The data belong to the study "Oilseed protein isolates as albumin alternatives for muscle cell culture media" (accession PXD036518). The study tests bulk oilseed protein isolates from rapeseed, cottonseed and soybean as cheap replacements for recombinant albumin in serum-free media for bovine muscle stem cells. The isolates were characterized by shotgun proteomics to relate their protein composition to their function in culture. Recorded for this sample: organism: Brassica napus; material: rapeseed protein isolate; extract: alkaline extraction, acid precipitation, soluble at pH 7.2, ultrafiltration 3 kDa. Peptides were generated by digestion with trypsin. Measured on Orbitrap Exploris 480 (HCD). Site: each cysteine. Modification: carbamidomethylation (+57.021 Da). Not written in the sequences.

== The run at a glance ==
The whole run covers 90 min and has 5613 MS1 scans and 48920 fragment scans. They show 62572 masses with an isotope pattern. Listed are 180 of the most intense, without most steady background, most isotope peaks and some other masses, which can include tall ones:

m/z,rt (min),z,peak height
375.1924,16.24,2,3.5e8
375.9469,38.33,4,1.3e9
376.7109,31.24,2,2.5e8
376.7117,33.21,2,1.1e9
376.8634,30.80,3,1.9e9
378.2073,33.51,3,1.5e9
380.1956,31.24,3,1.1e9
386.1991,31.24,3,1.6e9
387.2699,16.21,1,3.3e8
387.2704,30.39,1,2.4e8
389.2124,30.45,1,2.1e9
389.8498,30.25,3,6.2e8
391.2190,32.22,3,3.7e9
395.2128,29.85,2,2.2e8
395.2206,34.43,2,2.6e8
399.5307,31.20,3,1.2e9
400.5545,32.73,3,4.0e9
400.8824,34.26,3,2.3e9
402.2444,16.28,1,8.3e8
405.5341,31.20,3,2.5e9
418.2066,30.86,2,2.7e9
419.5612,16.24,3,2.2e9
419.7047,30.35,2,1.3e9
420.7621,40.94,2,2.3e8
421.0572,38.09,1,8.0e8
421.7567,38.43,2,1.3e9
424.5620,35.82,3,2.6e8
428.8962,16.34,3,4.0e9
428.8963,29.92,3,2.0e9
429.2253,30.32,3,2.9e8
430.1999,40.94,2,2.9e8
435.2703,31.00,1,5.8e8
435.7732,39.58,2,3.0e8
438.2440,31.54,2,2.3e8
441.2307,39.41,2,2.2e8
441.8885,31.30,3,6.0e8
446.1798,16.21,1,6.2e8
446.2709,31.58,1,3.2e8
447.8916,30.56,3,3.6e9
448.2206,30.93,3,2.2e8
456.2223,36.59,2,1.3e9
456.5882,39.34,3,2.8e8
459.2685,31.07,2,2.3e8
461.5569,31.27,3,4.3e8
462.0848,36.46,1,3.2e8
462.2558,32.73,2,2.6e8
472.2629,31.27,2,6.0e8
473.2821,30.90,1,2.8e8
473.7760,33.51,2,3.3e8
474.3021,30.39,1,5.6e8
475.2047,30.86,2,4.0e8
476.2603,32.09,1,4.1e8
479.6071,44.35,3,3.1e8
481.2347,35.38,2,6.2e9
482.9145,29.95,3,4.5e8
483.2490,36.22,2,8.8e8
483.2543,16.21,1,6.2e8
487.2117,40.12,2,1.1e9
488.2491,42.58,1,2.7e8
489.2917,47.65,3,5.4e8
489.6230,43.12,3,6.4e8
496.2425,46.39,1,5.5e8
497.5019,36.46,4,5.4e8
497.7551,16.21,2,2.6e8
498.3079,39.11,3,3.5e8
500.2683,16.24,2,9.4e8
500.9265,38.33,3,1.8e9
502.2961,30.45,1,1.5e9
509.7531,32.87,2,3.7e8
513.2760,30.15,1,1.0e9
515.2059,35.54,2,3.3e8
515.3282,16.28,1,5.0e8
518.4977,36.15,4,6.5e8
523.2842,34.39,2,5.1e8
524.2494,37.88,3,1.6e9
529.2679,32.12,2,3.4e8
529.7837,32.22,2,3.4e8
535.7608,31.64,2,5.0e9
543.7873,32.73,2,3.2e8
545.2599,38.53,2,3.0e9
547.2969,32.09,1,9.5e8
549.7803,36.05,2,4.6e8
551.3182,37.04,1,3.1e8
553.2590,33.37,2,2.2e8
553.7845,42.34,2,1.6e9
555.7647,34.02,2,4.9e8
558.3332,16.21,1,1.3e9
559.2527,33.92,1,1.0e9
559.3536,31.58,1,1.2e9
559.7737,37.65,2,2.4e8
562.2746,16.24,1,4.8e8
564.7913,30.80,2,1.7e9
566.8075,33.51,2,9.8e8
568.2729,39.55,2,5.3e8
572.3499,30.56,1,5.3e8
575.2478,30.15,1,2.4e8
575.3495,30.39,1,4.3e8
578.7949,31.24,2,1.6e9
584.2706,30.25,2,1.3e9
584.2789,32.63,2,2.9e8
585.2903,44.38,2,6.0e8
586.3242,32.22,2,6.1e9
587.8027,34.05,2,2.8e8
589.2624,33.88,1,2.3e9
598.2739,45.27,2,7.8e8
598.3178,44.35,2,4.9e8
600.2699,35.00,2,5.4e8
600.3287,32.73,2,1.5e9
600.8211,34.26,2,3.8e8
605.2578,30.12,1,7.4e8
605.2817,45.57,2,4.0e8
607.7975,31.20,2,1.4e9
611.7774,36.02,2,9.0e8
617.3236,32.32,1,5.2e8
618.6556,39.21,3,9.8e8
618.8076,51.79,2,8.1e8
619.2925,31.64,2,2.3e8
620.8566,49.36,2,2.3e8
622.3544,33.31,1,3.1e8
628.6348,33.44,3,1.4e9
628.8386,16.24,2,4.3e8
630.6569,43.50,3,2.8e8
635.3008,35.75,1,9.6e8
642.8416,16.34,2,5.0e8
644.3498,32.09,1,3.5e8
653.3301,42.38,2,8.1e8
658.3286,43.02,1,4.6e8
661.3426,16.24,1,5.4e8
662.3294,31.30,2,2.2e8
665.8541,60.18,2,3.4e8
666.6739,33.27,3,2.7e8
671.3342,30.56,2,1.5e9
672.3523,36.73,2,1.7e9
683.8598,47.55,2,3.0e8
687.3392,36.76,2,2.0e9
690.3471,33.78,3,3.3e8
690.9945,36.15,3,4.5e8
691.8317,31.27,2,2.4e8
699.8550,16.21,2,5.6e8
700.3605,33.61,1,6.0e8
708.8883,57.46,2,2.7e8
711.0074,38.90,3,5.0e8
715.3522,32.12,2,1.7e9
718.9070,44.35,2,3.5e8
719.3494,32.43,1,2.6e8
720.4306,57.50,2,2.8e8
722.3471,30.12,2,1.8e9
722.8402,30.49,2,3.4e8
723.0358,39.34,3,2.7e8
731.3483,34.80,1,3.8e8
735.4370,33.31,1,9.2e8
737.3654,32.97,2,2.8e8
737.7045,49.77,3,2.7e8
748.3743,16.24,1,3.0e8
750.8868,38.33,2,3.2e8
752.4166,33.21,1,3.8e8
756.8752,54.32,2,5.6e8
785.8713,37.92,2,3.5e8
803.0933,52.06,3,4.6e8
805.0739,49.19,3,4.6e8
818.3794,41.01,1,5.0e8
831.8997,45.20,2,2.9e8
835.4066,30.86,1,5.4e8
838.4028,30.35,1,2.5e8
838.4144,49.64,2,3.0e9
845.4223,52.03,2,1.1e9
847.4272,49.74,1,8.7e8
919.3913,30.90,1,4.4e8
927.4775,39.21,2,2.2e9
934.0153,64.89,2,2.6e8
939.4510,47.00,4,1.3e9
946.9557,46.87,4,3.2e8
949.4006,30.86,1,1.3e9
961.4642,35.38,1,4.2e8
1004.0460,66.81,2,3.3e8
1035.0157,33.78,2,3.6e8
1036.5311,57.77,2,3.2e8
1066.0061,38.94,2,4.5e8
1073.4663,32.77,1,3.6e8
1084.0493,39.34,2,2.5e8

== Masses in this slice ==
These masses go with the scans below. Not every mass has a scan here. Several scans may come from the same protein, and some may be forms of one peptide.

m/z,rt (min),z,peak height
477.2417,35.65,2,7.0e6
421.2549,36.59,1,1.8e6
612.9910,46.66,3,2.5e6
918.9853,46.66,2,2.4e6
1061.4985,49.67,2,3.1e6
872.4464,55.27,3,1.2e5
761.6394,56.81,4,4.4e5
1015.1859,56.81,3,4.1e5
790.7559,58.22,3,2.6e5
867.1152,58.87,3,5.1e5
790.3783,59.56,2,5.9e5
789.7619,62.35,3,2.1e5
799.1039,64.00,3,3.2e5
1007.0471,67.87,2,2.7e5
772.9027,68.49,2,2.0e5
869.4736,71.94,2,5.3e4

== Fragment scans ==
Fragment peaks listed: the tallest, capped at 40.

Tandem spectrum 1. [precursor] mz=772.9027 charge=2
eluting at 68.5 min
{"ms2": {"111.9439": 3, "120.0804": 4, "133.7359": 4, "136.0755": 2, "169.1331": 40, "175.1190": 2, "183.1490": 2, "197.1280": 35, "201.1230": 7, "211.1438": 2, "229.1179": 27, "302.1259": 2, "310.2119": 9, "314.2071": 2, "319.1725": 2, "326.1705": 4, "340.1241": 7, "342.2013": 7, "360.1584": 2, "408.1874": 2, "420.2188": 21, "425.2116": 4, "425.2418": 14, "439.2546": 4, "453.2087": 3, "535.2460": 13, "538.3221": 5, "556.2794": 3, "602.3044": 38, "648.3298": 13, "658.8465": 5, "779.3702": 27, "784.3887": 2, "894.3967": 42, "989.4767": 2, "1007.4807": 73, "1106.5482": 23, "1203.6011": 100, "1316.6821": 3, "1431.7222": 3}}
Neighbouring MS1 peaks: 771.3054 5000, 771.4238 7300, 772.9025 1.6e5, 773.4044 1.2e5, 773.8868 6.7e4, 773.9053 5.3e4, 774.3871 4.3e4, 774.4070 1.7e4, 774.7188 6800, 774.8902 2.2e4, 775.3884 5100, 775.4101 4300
Candidate: IDIPVLDMLDTGSR (99%)
Fragment ions: y11+ = 1203.6011; y9+ = 1007.4807; y8+ = 894.3967; int(PV-CO) = 169.1331; y11++ = 602.3044; int(PV) = 197.1280; b2+ = 229.1179; y7+ = 779.3702; y10+ = 1106.5482; y4+ = 420.2188; int(DIPV) = 425.2418; y6+ = 648.3298; y5+ = 535.2460; int(IPV) = 310.2119; a2+ = 201.1230; b3+ = 342.2013; b5+ = 538.3221; y12++ = 658.8465; int(DIP) = 326.1705; b4+ = 439.2546; y12+ = 1316.6821; int(PVLDM) = 556.2794; y13+ = 1431.7222; y3+ = 319.1725; int(IP) = 211.1438; y1+ = 175.1190; a3+ = 314.2071; int(LDM) = 360.1584; int(IP-CO) = 183.1490; y9-H2O+ = 989.4767

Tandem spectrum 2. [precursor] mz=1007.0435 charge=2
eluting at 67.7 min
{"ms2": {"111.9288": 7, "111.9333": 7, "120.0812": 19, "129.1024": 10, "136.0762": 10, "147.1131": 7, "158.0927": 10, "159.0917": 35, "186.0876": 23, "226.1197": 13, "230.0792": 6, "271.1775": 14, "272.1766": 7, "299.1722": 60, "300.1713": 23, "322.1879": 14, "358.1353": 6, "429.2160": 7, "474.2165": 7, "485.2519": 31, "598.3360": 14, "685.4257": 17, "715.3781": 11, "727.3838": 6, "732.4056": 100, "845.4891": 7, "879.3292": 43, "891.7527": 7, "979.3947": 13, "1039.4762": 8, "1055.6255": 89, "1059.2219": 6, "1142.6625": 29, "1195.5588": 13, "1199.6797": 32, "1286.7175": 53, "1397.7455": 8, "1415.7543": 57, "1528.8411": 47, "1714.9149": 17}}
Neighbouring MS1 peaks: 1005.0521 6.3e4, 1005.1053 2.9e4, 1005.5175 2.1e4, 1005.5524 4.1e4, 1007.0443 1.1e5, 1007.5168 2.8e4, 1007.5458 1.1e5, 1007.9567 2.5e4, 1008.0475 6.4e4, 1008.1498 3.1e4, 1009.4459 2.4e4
Candidate: NALWLESGSPLIPLAEFR (99%)
Fragment ions: y6+ = 732.4056; y9+ = 1055.6255; b3+ = 299.1722; y13+ = 1415.7543; y12+ = 1286.7175; y14+ = 1528.8411; imm. W = 159.0917; y11+ = 1199.6797; b4+ = 485.2519; y10+ = 1142.6625; b2+ = 186.0876; int(LW) = 300.1713; imm. F = 120.0812; y15+ = 1714.9149; y2+ = 322.1879; a3+ = 271.1775; b5+ = 598.3360; y6-NH3+ = 715.3781; a2+ = 158.0927; y13-H2O+ = 1397.7455; y7+ = 845.4891; int(WLE) = 429.2160; int(LW-CO) = 272.1766; b6+ = 727.3838

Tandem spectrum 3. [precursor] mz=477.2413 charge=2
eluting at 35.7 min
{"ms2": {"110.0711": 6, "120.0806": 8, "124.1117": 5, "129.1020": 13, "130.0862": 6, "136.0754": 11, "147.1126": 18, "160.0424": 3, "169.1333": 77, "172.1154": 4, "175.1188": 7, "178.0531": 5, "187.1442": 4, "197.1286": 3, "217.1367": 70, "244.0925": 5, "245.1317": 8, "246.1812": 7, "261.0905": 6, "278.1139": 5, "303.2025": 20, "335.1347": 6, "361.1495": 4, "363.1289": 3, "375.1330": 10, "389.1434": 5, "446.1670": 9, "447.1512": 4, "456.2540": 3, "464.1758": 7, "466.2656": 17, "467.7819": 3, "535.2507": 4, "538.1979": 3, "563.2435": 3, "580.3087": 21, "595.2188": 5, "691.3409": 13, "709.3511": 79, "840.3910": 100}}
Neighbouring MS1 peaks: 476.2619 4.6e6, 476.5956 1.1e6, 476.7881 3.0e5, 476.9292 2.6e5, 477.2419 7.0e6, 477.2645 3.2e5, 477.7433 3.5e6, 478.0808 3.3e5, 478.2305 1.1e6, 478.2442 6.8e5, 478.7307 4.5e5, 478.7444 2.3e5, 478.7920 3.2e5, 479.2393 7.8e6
Candidate: IMENYGVK (99%)
Fragment ions: y7+ = 840.3910; y6+ = 709.3511; a2+ = 217.1367; y5+ = 580.3087; y3+ = 303.2025; y1+ = 147.1126; y4+ = 466.2656; y6-H2O+ = 691.3409; y1-H2O+ = 129.1020; imm. Y = 136.0754; int(MEN) = 375.1330; b2+ = 245.1317; int(ENYG) = 464.1758; y2+ = 246.1812; y1-NH3+ = 130.0862; int(NYG) = 335.1347; int(ME) = 261.0905; int(EN) = 244.0925; int(NY) = 278.1139; int(MENY) = 538.1979

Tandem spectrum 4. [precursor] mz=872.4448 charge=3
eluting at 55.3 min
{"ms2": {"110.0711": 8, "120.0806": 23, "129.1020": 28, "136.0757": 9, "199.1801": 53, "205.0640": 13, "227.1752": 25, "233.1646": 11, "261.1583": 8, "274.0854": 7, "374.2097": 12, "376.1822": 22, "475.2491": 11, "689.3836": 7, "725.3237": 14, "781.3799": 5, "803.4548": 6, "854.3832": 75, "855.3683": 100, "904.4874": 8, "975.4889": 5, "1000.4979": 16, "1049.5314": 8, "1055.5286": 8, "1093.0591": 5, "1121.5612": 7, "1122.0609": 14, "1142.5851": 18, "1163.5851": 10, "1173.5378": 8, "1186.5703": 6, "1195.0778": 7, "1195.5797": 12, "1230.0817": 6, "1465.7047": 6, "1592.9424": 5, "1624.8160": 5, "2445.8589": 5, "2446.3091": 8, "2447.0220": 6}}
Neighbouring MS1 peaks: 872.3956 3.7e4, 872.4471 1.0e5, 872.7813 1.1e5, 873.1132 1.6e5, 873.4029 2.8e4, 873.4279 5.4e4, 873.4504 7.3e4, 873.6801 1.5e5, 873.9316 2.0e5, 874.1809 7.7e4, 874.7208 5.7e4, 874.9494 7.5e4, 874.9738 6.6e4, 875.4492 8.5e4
Candidate: IIM(+15.99)GSVSSFVIDHAPCPVTIVKDN (90%)
Fragment ions: a2+ = 199.1801; b2+ = 227.1752; imm. F = 120.0806; y3+ = 376.1822; y10+ = 1142.5851; y21++ isotope = 1122.0609; y22++ isotope = 1195.5797; b3+ = 374.2097; y4+ = 475.2491; imm. H = 110.0711; y19++ = 1049.5314; y6+ = 689.3836; y21++ = 1121.5612; y22++ = 1195.0778; y22-NH3++ = 1186.5703; y13+ = 1465.7047; y14-NH3++ = 781.3799; y20++ = 1093.0591

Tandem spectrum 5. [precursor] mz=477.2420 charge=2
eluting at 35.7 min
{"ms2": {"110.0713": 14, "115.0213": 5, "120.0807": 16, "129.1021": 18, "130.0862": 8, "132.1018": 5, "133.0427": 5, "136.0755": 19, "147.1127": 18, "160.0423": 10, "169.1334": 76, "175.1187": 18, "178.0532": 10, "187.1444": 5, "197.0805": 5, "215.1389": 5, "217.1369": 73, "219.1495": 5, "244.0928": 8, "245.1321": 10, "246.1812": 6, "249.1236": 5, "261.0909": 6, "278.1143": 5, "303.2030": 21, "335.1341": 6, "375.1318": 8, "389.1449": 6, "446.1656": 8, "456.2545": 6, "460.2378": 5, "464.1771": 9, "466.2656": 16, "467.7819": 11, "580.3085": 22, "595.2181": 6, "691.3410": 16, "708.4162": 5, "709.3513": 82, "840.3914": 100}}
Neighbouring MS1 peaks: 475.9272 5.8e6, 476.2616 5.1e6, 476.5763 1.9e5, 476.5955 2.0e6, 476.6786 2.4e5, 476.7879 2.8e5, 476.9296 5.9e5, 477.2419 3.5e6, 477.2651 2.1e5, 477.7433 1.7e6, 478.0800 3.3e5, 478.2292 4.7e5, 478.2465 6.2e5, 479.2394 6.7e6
Same precursor as scan 3 and at about the same time. Shared peaks include scan 3's b2+, y1+, y2+, y3+, y4+, y5+, y6+ and y7+.
Candidate: IMENYGVK (99%)
Fragment ions: y7+ = 840.3914; y6+ = 709.3513; a2+ = 217.1369; y5+ = 580.3085; y3+ = 303.2030; imm. Y = 136.0755; y1+ = 147.1127; y1-H2O+ = 129.1021; y4+ = 466.2656; y6-H2O+ = 691.3410; b2+ = 245.1321; int(ENYG) = 464.1771; int(EN) = 244.0928; y1-NH3+ = 130.0862; int(MEN) = 375.1318; y2+ = 246.1812; int(NYG) = 335.1341; int(ME) = 261.0909; int(NY) = 278.1143

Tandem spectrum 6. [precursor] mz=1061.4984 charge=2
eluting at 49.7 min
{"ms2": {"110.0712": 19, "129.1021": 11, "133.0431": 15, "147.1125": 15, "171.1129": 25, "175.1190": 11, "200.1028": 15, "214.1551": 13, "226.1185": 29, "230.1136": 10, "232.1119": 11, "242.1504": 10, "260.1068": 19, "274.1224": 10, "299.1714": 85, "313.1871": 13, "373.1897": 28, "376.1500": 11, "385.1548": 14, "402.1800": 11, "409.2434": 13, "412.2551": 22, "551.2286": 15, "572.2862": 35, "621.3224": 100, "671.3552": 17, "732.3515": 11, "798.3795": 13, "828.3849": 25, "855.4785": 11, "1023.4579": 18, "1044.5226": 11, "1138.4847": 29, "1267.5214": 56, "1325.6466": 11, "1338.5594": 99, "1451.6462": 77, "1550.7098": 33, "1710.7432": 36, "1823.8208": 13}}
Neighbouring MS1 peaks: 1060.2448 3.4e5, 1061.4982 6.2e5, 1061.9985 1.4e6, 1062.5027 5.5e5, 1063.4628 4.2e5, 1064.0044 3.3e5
Candidate: VAQLCVLAEDCNQPDYVK (99%)
Fragment ions: y5+ = 621.3224; y11+ = 1338.5594; b3+ = 299.1714; y12+ = 1451.6462; y10+ = 1267.5214; y14+ = 1710.7432; b5+ = 572.2862; y13+ = 1550.7098; y9+ = 1138.4847; int(QP) = 226.1185; int(LCV) = 373.1897; b2+ = 171.1129; b4+ = 412.2551; int(CV) = 260.1068; y8+ = 1023.4579; b6+ = 671.3552; int(AQ) = 200.1028; imm. C(cam) = 133.0431; y1+ = 147.1125; y3+ = 409.2434; int(QL-CO) = 214.1551; y15+ = 1823.8208; int(AQL) = 313.1871; y1-H2O+ = 129.1021; int(CV-CO) = 232.1119; int(PDY) = 376.1500; b8+ = 855.4785; int(QLC) = 402.1800; y6-NH3+ = 732.3515; int(LC) = 274.1224; int(QL) = 242.1504

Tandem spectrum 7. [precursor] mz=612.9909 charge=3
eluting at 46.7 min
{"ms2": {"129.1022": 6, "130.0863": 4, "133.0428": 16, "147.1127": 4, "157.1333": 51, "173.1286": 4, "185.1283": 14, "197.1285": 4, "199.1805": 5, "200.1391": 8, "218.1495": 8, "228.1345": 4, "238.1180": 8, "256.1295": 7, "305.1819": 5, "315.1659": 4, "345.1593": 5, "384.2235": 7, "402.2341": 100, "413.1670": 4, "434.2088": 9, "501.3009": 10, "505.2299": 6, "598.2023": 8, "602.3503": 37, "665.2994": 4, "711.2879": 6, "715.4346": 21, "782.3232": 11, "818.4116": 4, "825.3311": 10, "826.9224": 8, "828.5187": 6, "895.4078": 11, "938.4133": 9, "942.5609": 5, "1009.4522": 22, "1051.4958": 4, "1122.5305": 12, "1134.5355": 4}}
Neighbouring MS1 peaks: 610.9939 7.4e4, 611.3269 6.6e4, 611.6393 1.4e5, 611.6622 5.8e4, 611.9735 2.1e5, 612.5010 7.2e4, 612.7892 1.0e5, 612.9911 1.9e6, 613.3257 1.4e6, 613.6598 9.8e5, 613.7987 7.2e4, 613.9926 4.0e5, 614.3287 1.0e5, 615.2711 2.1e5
Candidate: ALCADHNINLLTVPSAK (99%)
Fragment ions: y4+ = 402.2341; a2+ = 157.1333; y6+ = 602.3503; b9+ = 1009.4522; y7+ = 715.4346; imm. C(cam) = 133.0428; b2+ = 185.1283; b10+ = 1122.5305; b7+ = 782.3232; b8+ = 895.4078; y5+ = 501.3009; y2-H2O+ = 200.1391; int(PSA-H2O) = 238.1180; y15++ = 826.9224; y2+ = 218.1495; y4-H2O+ = 384.2235; int(PSA) = 256.1295; b9++ = 505.2299; y8+ = 828.5187; y1-H2O+ = 129.1022; y3+ = 305.1819; y9+ = 942.5609; b3+ = 345.1593; int(NI) = 228.1345; y1+ = 147.1127; int(VP) = 197.1285; y1-NH3+ = 130.0863; y15-NH3++ = 818.4116

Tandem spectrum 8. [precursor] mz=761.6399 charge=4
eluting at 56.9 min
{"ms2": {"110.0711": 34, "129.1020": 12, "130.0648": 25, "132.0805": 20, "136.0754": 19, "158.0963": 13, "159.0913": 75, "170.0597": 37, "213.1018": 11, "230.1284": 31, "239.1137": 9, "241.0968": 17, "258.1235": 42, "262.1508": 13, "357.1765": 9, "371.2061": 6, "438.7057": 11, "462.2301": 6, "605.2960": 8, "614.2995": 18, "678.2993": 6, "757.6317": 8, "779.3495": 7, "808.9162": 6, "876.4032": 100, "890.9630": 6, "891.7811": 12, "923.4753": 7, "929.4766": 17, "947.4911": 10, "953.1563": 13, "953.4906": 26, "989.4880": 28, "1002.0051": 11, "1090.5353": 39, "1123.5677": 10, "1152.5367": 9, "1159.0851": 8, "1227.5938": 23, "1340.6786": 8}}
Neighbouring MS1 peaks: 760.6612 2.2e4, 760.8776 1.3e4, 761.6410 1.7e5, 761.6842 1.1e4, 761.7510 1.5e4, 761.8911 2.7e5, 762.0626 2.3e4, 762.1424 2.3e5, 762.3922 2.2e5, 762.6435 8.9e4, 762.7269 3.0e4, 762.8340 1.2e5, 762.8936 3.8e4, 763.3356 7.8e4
Candidate: WAIENLADKGDTLYIIHTLPTSEAESR (99%)
Fragment ions: y8+ = 876.4032; imm. W = 159.0913; b2+ = 258.1235; y10+ = 1090.5353; imm. H = 110.0711; a2+ = 230.1284; y9+ = 989.4880; y26+++ isotope = 953.4906; y11+ = 1227.5938; imm. Y = 136.0754; y25+++ = 929.4766; y26+++ = 953.1563; y2+ = 262.1508; y24+++ = 891.7811; y18++ = 1002.0051; y8++ = 438.7057; y20++ = 1123.5677; int(IEN) = 357.1765; int(HT) = 239.1137; y12+ = 1340.6786; y11-H2O++ = 605.2960; y21++ = 1159.0851; y7+ = 779.3495; y14++ = 808.9162; y4+ = 462.2301; y6+ = 678.2993; b3+ = 371.2061

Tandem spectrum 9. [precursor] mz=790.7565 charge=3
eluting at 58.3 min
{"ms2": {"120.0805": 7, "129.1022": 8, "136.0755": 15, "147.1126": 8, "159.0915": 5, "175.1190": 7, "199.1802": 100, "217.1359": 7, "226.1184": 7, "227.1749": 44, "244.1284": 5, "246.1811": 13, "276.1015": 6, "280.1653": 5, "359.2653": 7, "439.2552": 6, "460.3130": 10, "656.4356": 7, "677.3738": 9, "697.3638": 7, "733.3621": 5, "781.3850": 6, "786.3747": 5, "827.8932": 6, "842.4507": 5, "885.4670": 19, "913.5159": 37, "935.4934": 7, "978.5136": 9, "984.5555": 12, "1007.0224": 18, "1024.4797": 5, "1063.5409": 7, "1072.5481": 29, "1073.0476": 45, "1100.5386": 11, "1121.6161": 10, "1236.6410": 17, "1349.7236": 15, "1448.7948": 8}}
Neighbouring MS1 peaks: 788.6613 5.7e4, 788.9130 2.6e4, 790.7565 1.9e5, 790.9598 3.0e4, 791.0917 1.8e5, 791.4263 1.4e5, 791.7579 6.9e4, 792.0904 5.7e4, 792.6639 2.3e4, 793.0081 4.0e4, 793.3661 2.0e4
Candidate: IIMGSVSSFVIDHAPCPVTIVK (99%)
Fragment ions: a2+ = 199.1802; y20++ isotope = 1073.0476; b2+ = 227.1749; y8+ = 913.5159; y20++ = 1072.5481; y16++ = 885.4670; y19++ = 1007.0224; y11+ = 1236.6410; y12+ = 1349.7236; y2+ = 246.1811; y9+ = 984.5555; y4+ = 460.3130; y10+ = 1121.6161; y18++ = 978.5136; y13+ = 1448.7948; y1-H2O+ = 129.1022; y1+ = 147.1126; y3+ = 359.2653; y6+ = 656.4356; imm. F = 120.0805; y20-H2O++ = 1063.5409; int(GSV-H2O) = 226.1184; int(MGS) = 276.1015; int(GSV) = 244.1284

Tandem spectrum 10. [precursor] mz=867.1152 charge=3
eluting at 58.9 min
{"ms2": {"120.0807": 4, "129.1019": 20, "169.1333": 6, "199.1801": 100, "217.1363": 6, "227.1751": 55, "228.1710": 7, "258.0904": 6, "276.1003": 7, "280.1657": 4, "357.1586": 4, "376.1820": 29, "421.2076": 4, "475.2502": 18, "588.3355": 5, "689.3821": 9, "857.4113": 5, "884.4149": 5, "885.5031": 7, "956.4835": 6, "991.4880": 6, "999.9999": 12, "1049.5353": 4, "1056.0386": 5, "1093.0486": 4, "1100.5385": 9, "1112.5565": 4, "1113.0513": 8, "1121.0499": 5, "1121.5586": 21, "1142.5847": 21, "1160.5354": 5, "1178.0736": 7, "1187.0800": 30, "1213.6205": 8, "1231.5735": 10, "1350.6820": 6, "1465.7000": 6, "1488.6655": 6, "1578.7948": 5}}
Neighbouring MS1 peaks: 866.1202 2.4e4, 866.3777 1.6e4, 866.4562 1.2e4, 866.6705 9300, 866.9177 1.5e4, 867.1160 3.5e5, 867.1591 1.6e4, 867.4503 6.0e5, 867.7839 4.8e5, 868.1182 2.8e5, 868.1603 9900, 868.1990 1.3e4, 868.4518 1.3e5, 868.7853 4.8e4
Against scan 4, this peptide measures about 15.99 Da lighter. The peaks in common include scan 4's y3+, y4+, y6+, y10+, y13+, y19++, y20++ and y21++. Moved by the same mass, divided by the ion's charge: scan 4's y22++ to 1187.0800.
Candidate: IIMGSVSSFVIDHAPCPVTIVKDN (99%)
Fragment ions: a2+ = 199.1801; b2+ = 227.1751; y22++ = 1187.0800; y3+ = 376.1820; y21++ = 1121.5586; y10+ = 1142.5847; y4+ = 475.2502; y18++ = 999.9999; y6+ = 689.3821; y21-NH3++ = 1113.0513; y11+ = 1213.6205; int(VK) = 228.1710; y8+ = 885.5031; int(MGS) = 276.1003; y22-H2O++ = 1178.0736; y13+ = 1465.7000; int(PC) = 258.0904; y17++ = 956.4835; y12+ = 1350.6820; y18-NH3++ = 991.4880; y5+ = 588.3355; y14+ = 1578.7948; imm. F = 120.0807; y19++ = 1049.5353; int(VSSF) = 421.2076; y21-H2O++ = 1112.5565; int(CPV) = 357.1586; y20++ = 1093.0486

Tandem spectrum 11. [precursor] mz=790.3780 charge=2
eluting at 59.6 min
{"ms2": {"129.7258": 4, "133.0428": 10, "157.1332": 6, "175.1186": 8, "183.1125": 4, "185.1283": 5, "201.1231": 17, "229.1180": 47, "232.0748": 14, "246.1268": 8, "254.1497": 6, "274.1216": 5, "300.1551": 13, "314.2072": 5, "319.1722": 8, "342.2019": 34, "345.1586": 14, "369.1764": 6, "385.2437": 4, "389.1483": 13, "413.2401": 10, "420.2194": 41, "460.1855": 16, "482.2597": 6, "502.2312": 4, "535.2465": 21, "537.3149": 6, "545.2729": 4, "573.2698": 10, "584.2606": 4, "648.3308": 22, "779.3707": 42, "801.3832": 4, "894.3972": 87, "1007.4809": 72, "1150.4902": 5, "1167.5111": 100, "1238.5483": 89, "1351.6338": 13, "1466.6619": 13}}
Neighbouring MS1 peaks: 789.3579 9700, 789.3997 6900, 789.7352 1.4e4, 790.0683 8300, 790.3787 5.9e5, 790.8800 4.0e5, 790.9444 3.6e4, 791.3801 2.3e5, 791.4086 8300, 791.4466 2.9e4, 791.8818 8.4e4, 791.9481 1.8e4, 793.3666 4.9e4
Candidate: IDIACLDMLDTGSR (99%)
Fragment ions: y10+ = 1167.5111; y11+ = 1238.5483; y8+ = 894.3972; y9+ = 1007.4809; b2+ = 229.1180; y7+ = 779.3707; y4+ = 420.2194; b3+ = 342.2019; y6+ = 648.3308; y5+ = 535.2465; a2+ = 201.1231; int(DIAC) = 460.1855; int(AC) = 232.0748; int(IAC) = 345.1586; int(DIA) = 300.1551; y12+ = 1351.6338; y13+ = 1466.6619; int(CLD) = 389.1483; b4+ = 413.2401; b5+ = 573.2698; imm. C(cam) = 133.0428; int(CL-CO) = 246.1268; y3+ = 319.1722; y1+ = 175.1186; int(IA-CO) = 157.1332; int(IA) = 185.1283; a3+ = 314.2072; y10-NH3+ = 1150.4902; int(CL) = 274.1216; y10++ = 584.2606; a5+ = 545.2729; b7+ = 801.3832; a4+ = 385.2437

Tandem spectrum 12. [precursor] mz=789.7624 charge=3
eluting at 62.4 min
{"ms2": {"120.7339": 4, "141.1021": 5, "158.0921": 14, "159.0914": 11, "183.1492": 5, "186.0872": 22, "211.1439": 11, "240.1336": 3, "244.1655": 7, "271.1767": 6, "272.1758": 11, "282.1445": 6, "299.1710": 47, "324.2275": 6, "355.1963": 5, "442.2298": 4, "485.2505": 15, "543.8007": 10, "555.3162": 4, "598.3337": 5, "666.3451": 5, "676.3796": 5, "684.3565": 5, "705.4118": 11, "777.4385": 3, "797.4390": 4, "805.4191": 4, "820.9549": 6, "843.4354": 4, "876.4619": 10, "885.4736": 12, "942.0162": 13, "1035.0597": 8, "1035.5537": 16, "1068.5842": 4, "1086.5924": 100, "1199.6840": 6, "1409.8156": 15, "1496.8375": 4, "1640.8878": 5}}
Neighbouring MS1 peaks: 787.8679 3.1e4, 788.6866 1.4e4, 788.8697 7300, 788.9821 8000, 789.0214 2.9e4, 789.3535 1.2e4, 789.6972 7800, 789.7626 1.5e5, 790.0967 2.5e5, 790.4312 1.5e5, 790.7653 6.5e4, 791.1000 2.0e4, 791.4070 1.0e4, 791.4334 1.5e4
Compared with scan 2, the neutral mass is about 354.19 Da heavier. The peaks in common include scan 2's b2+, b3+, b4+ and b5+. Shifted by that mass: scan 2's y2+ to 676.3796 (y5+ here), y6+ to 1086.5924 (y9+ here), y7+ to 1199.6840 (y10+ here), y9+ to 1409.8156 (y12+ here), y10+ to 1496.8375 (y13+ here).
Candidate: NALWLESGSPLIPLAEFREPK (99%)
Fragment ions: y9+ = 1086.5924; b3+ = 299.1710; b2+ = 186.0872; y18++ isotope = 1035.5537; b4+ = 485.2505; y12+ = 1409.8156; a2+ = 158.0921; y17++ = 942.0162; y16++ = 885.4736; y12++ = 705.4118; imm. W = 159.0914; int(PL) = 211.1439; y9++ = 543.8007; y7+ = 876.4619; y18++ = 1035.0597; y2+ = 244.1655; int(PLI) = 324.2275; y15++ = 820.9549; y10+ = 1199.6840; a3+ = 271.1767; b3-NH3+ = 282.1445; y5+ = 676.3796; b5+ = 598.3337; int(PL-CO) = 183.1492; y3-H2O+ = 355.1963; y15+ = 1640.8878; y6+ = 805.4191; y13+ = 1496.8375; y9-H2O+ = 1068.5842; y14++ = 777.4385

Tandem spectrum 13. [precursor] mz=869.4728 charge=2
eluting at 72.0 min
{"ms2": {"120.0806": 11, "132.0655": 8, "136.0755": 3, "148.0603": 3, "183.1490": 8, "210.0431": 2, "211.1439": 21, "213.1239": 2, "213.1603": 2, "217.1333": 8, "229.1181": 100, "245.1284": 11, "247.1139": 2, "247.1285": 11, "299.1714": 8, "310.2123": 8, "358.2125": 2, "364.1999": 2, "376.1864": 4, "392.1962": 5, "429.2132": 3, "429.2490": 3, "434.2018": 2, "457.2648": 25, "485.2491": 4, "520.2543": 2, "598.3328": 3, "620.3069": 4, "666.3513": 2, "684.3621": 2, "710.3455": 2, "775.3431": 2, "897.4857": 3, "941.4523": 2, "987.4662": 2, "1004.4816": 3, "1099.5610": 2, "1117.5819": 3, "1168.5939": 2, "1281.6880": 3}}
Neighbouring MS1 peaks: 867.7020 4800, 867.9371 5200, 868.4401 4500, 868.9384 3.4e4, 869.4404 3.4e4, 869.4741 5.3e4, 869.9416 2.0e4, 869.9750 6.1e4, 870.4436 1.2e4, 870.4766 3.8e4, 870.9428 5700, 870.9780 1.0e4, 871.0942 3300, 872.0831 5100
Candidate: NALWLESGSPLIPLVE (90%)
Fragment ions: y2-H2O+ = 229.1181; y4+ = 457.2648; int(PL) = 211.1439; y2+ = 247.1285; int(PL-CO) = 183.1490; b3+ = 299.1714; int(PLV) = 310.2123; b4+ = 485.2491; y1+ = 148.0603; b5+ = 598.3328; b12+ = 1281.6880; int(WLE) = 429.2132; int(LV) = 213.1603; b11+ = 1168.5939; b6-NH3+ = 710.3455

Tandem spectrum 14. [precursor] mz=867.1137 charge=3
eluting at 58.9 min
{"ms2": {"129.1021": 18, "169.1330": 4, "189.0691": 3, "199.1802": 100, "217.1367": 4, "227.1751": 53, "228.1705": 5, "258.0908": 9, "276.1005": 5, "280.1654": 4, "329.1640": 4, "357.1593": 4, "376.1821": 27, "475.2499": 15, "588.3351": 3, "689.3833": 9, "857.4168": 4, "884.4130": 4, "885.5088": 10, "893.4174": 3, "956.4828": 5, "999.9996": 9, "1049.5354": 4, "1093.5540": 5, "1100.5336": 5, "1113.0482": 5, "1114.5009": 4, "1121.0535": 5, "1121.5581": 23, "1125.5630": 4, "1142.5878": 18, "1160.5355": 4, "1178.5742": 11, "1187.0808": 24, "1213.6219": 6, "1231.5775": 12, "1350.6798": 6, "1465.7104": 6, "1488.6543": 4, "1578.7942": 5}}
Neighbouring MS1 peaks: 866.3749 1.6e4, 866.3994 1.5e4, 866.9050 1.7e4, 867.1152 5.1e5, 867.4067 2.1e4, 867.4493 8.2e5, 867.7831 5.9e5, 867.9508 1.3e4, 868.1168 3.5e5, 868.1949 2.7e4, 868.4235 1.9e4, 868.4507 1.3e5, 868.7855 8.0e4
Same precursor as scan 10 and at about the same time. Recurring here: that scan's y12+, y13+, y14+, y17++, y18++, y19++, y21++ and y22++.
Candidate: IIMGSVSSFVIDHAPCPVTIVKDN (99%)
Fragment ions: a2+ = 199.1802; b2+ = 227.1751; y3+ = 376.1821; y22++ = 1187.0808; y21++ = 1121.5581; y10+ = 1142.5878; y4+ = 475.2499; y22-NH3++ = 1178.5742; y8+ = 885.5088; y6+ = 689.3833; y18++ = 999.9996; int(PC) = 258.0908; y11+ = 1213.6219; y13+ = 1465.7104; y12+ = 1350.6798; y14+ = 1578.7942; y21-NH3++ = 1113.0482; y17++ = 956.4828; int(VK) = 228.1705; int(MGS) = 276.1005; y10-NH3+ = 1125.5630; y19++ = 1049.5354; int(CPV) = 357.1593; int(MG) = 189.0691; y5+ = 588.3351

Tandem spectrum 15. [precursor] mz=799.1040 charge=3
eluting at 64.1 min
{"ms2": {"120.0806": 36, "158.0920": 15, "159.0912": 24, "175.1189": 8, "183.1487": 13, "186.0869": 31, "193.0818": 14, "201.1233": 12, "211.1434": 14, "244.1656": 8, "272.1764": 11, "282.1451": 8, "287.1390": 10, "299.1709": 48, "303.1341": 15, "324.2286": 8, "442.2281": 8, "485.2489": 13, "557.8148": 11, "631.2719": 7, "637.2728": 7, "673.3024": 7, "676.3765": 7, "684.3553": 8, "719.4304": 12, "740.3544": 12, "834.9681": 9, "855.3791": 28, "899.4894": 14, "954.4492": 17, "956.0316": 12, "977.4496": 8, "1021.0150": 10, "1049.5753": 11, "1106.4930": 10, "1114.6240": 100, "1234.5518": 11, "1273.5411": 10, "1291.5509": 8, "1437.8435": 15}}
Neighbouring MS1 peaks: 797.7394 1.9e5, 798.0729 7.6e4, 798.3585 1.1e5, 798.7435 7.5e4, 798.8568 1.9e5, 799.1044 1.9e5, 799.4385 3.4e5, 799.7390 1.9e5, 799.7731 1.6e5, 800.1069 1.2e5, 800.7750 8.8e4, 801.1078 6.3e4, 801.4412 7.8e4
Relative to scan 13, this peptide measures about 657.36 Da heavier. Shared peaks include that scan's b3+ and b4+. Shifted by that mass: scan 13's y4+ to 1114.6240 (y9+ here).
Candidate: NALWLESGSPLIPLVEFREPK (90%)
Fragment ions: y9+ = 1114.6240; b3+ = 299.1709; imm. F = 120.0806; b2+ = 186.0869; imm. W = 159.0912; a2+ = 158.0920; y12+ = 1437.8435; y16++ = 899.4894; int(PL) = 211.1434; b4+ = 485.2489; int(PL-CO) = 183.1487; y17++ = 956.0316; y12++ = 719.4304; y9++ = 557.8148; y15++ = 834.9681; int(PLI) = 324.2286; y2+ = 244.1656; b3-NH3+ = 282.1451; y5+ = 676.3765

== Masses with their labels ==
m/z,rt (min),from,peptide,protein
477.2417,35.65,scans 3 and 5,IMENYGVK,BnaC06g14990D protein (A0A078EZQ9)
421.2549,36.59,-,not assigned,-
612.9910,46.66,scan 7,ALCADHNINLLTVPSAK,40S ribosomal protein S12 (A0ABQ7ZBJ2)
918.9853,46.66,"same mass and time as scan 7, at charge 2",ALCADHNINLLTVPSAK,40S ribosomal protein S12 (A0ABQ7ZBJ2)
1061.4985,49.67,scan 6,VAQLCVLAEDCNQPDYVK,40S ribosomal protein S12 (A0ABQ7ZBJ2)
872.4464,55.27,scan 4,IIM(+15.99)GSVSSFVIDHAPCPVTIVKDN,BnaC06g14990D protein (A0A078EZQ9)
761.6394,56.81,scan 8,WAIENLADKGDTLYIIHTLPTSEAESR,BnaC06g14990D protein (A0A078EZQ9)
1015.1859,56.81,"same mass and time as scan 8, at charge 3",WAIENLADKGDTLYIIHTLPTSEAESR,BnaC06g14990D protein (A0A078EZQ9)
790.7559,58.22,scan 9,IIMGSVSSFVIDHAPCPVTIVK,BnaC06g14990D protein (A0A078EZQ9)
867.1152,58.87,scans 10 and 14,IIMGSVSSFVIDHAPCPVTIVKDN,BnaC06g14990D protein (A0A078EZQ9)
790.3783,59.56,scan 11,IDIACLDMLDTGSR,BnaC06g14990D protein (A0A078EZQ9)
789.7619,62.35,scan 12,NALWLESGSPLIPLAEFREPK,a variant or close relative of BnaC06g14990D protein (A0A078EZQ9)
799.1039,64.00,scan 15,NALWLESGSPLIPLVEFREPK,BnaC06g14990D protein (A0A078EZQ9)
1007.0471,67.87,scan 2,NALWLESGSPLIPLAEFR,a variant or close relative of BnaC06g14990D protein (A0A078EZQ9)
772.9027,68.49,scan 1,IDIPVLDMLDTGSR,a variant or close relative of BnaC06g14990D protein (A0A078EZQ9)
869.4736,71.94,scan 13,NALWLESGSPLIPLVE,BnaC06g14990D protein (A0A078EZQ9)

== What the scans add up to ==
- Scans 1, 2, 3, 4, 5, 8, 9, 10, 11, 12, 13, 14 and 15: 10 peptides of BnaC06g14990D protein (BnaC06g14990D, A0A078EZQ9) or of its close relatives.
- Scans 6 and 7: 2 peptides of 40S ribosomal protein S12 (HID58_065004, A0ABQ7ZBJ2). These scans cover residues 376-393 and 397-413 of its 461 residues.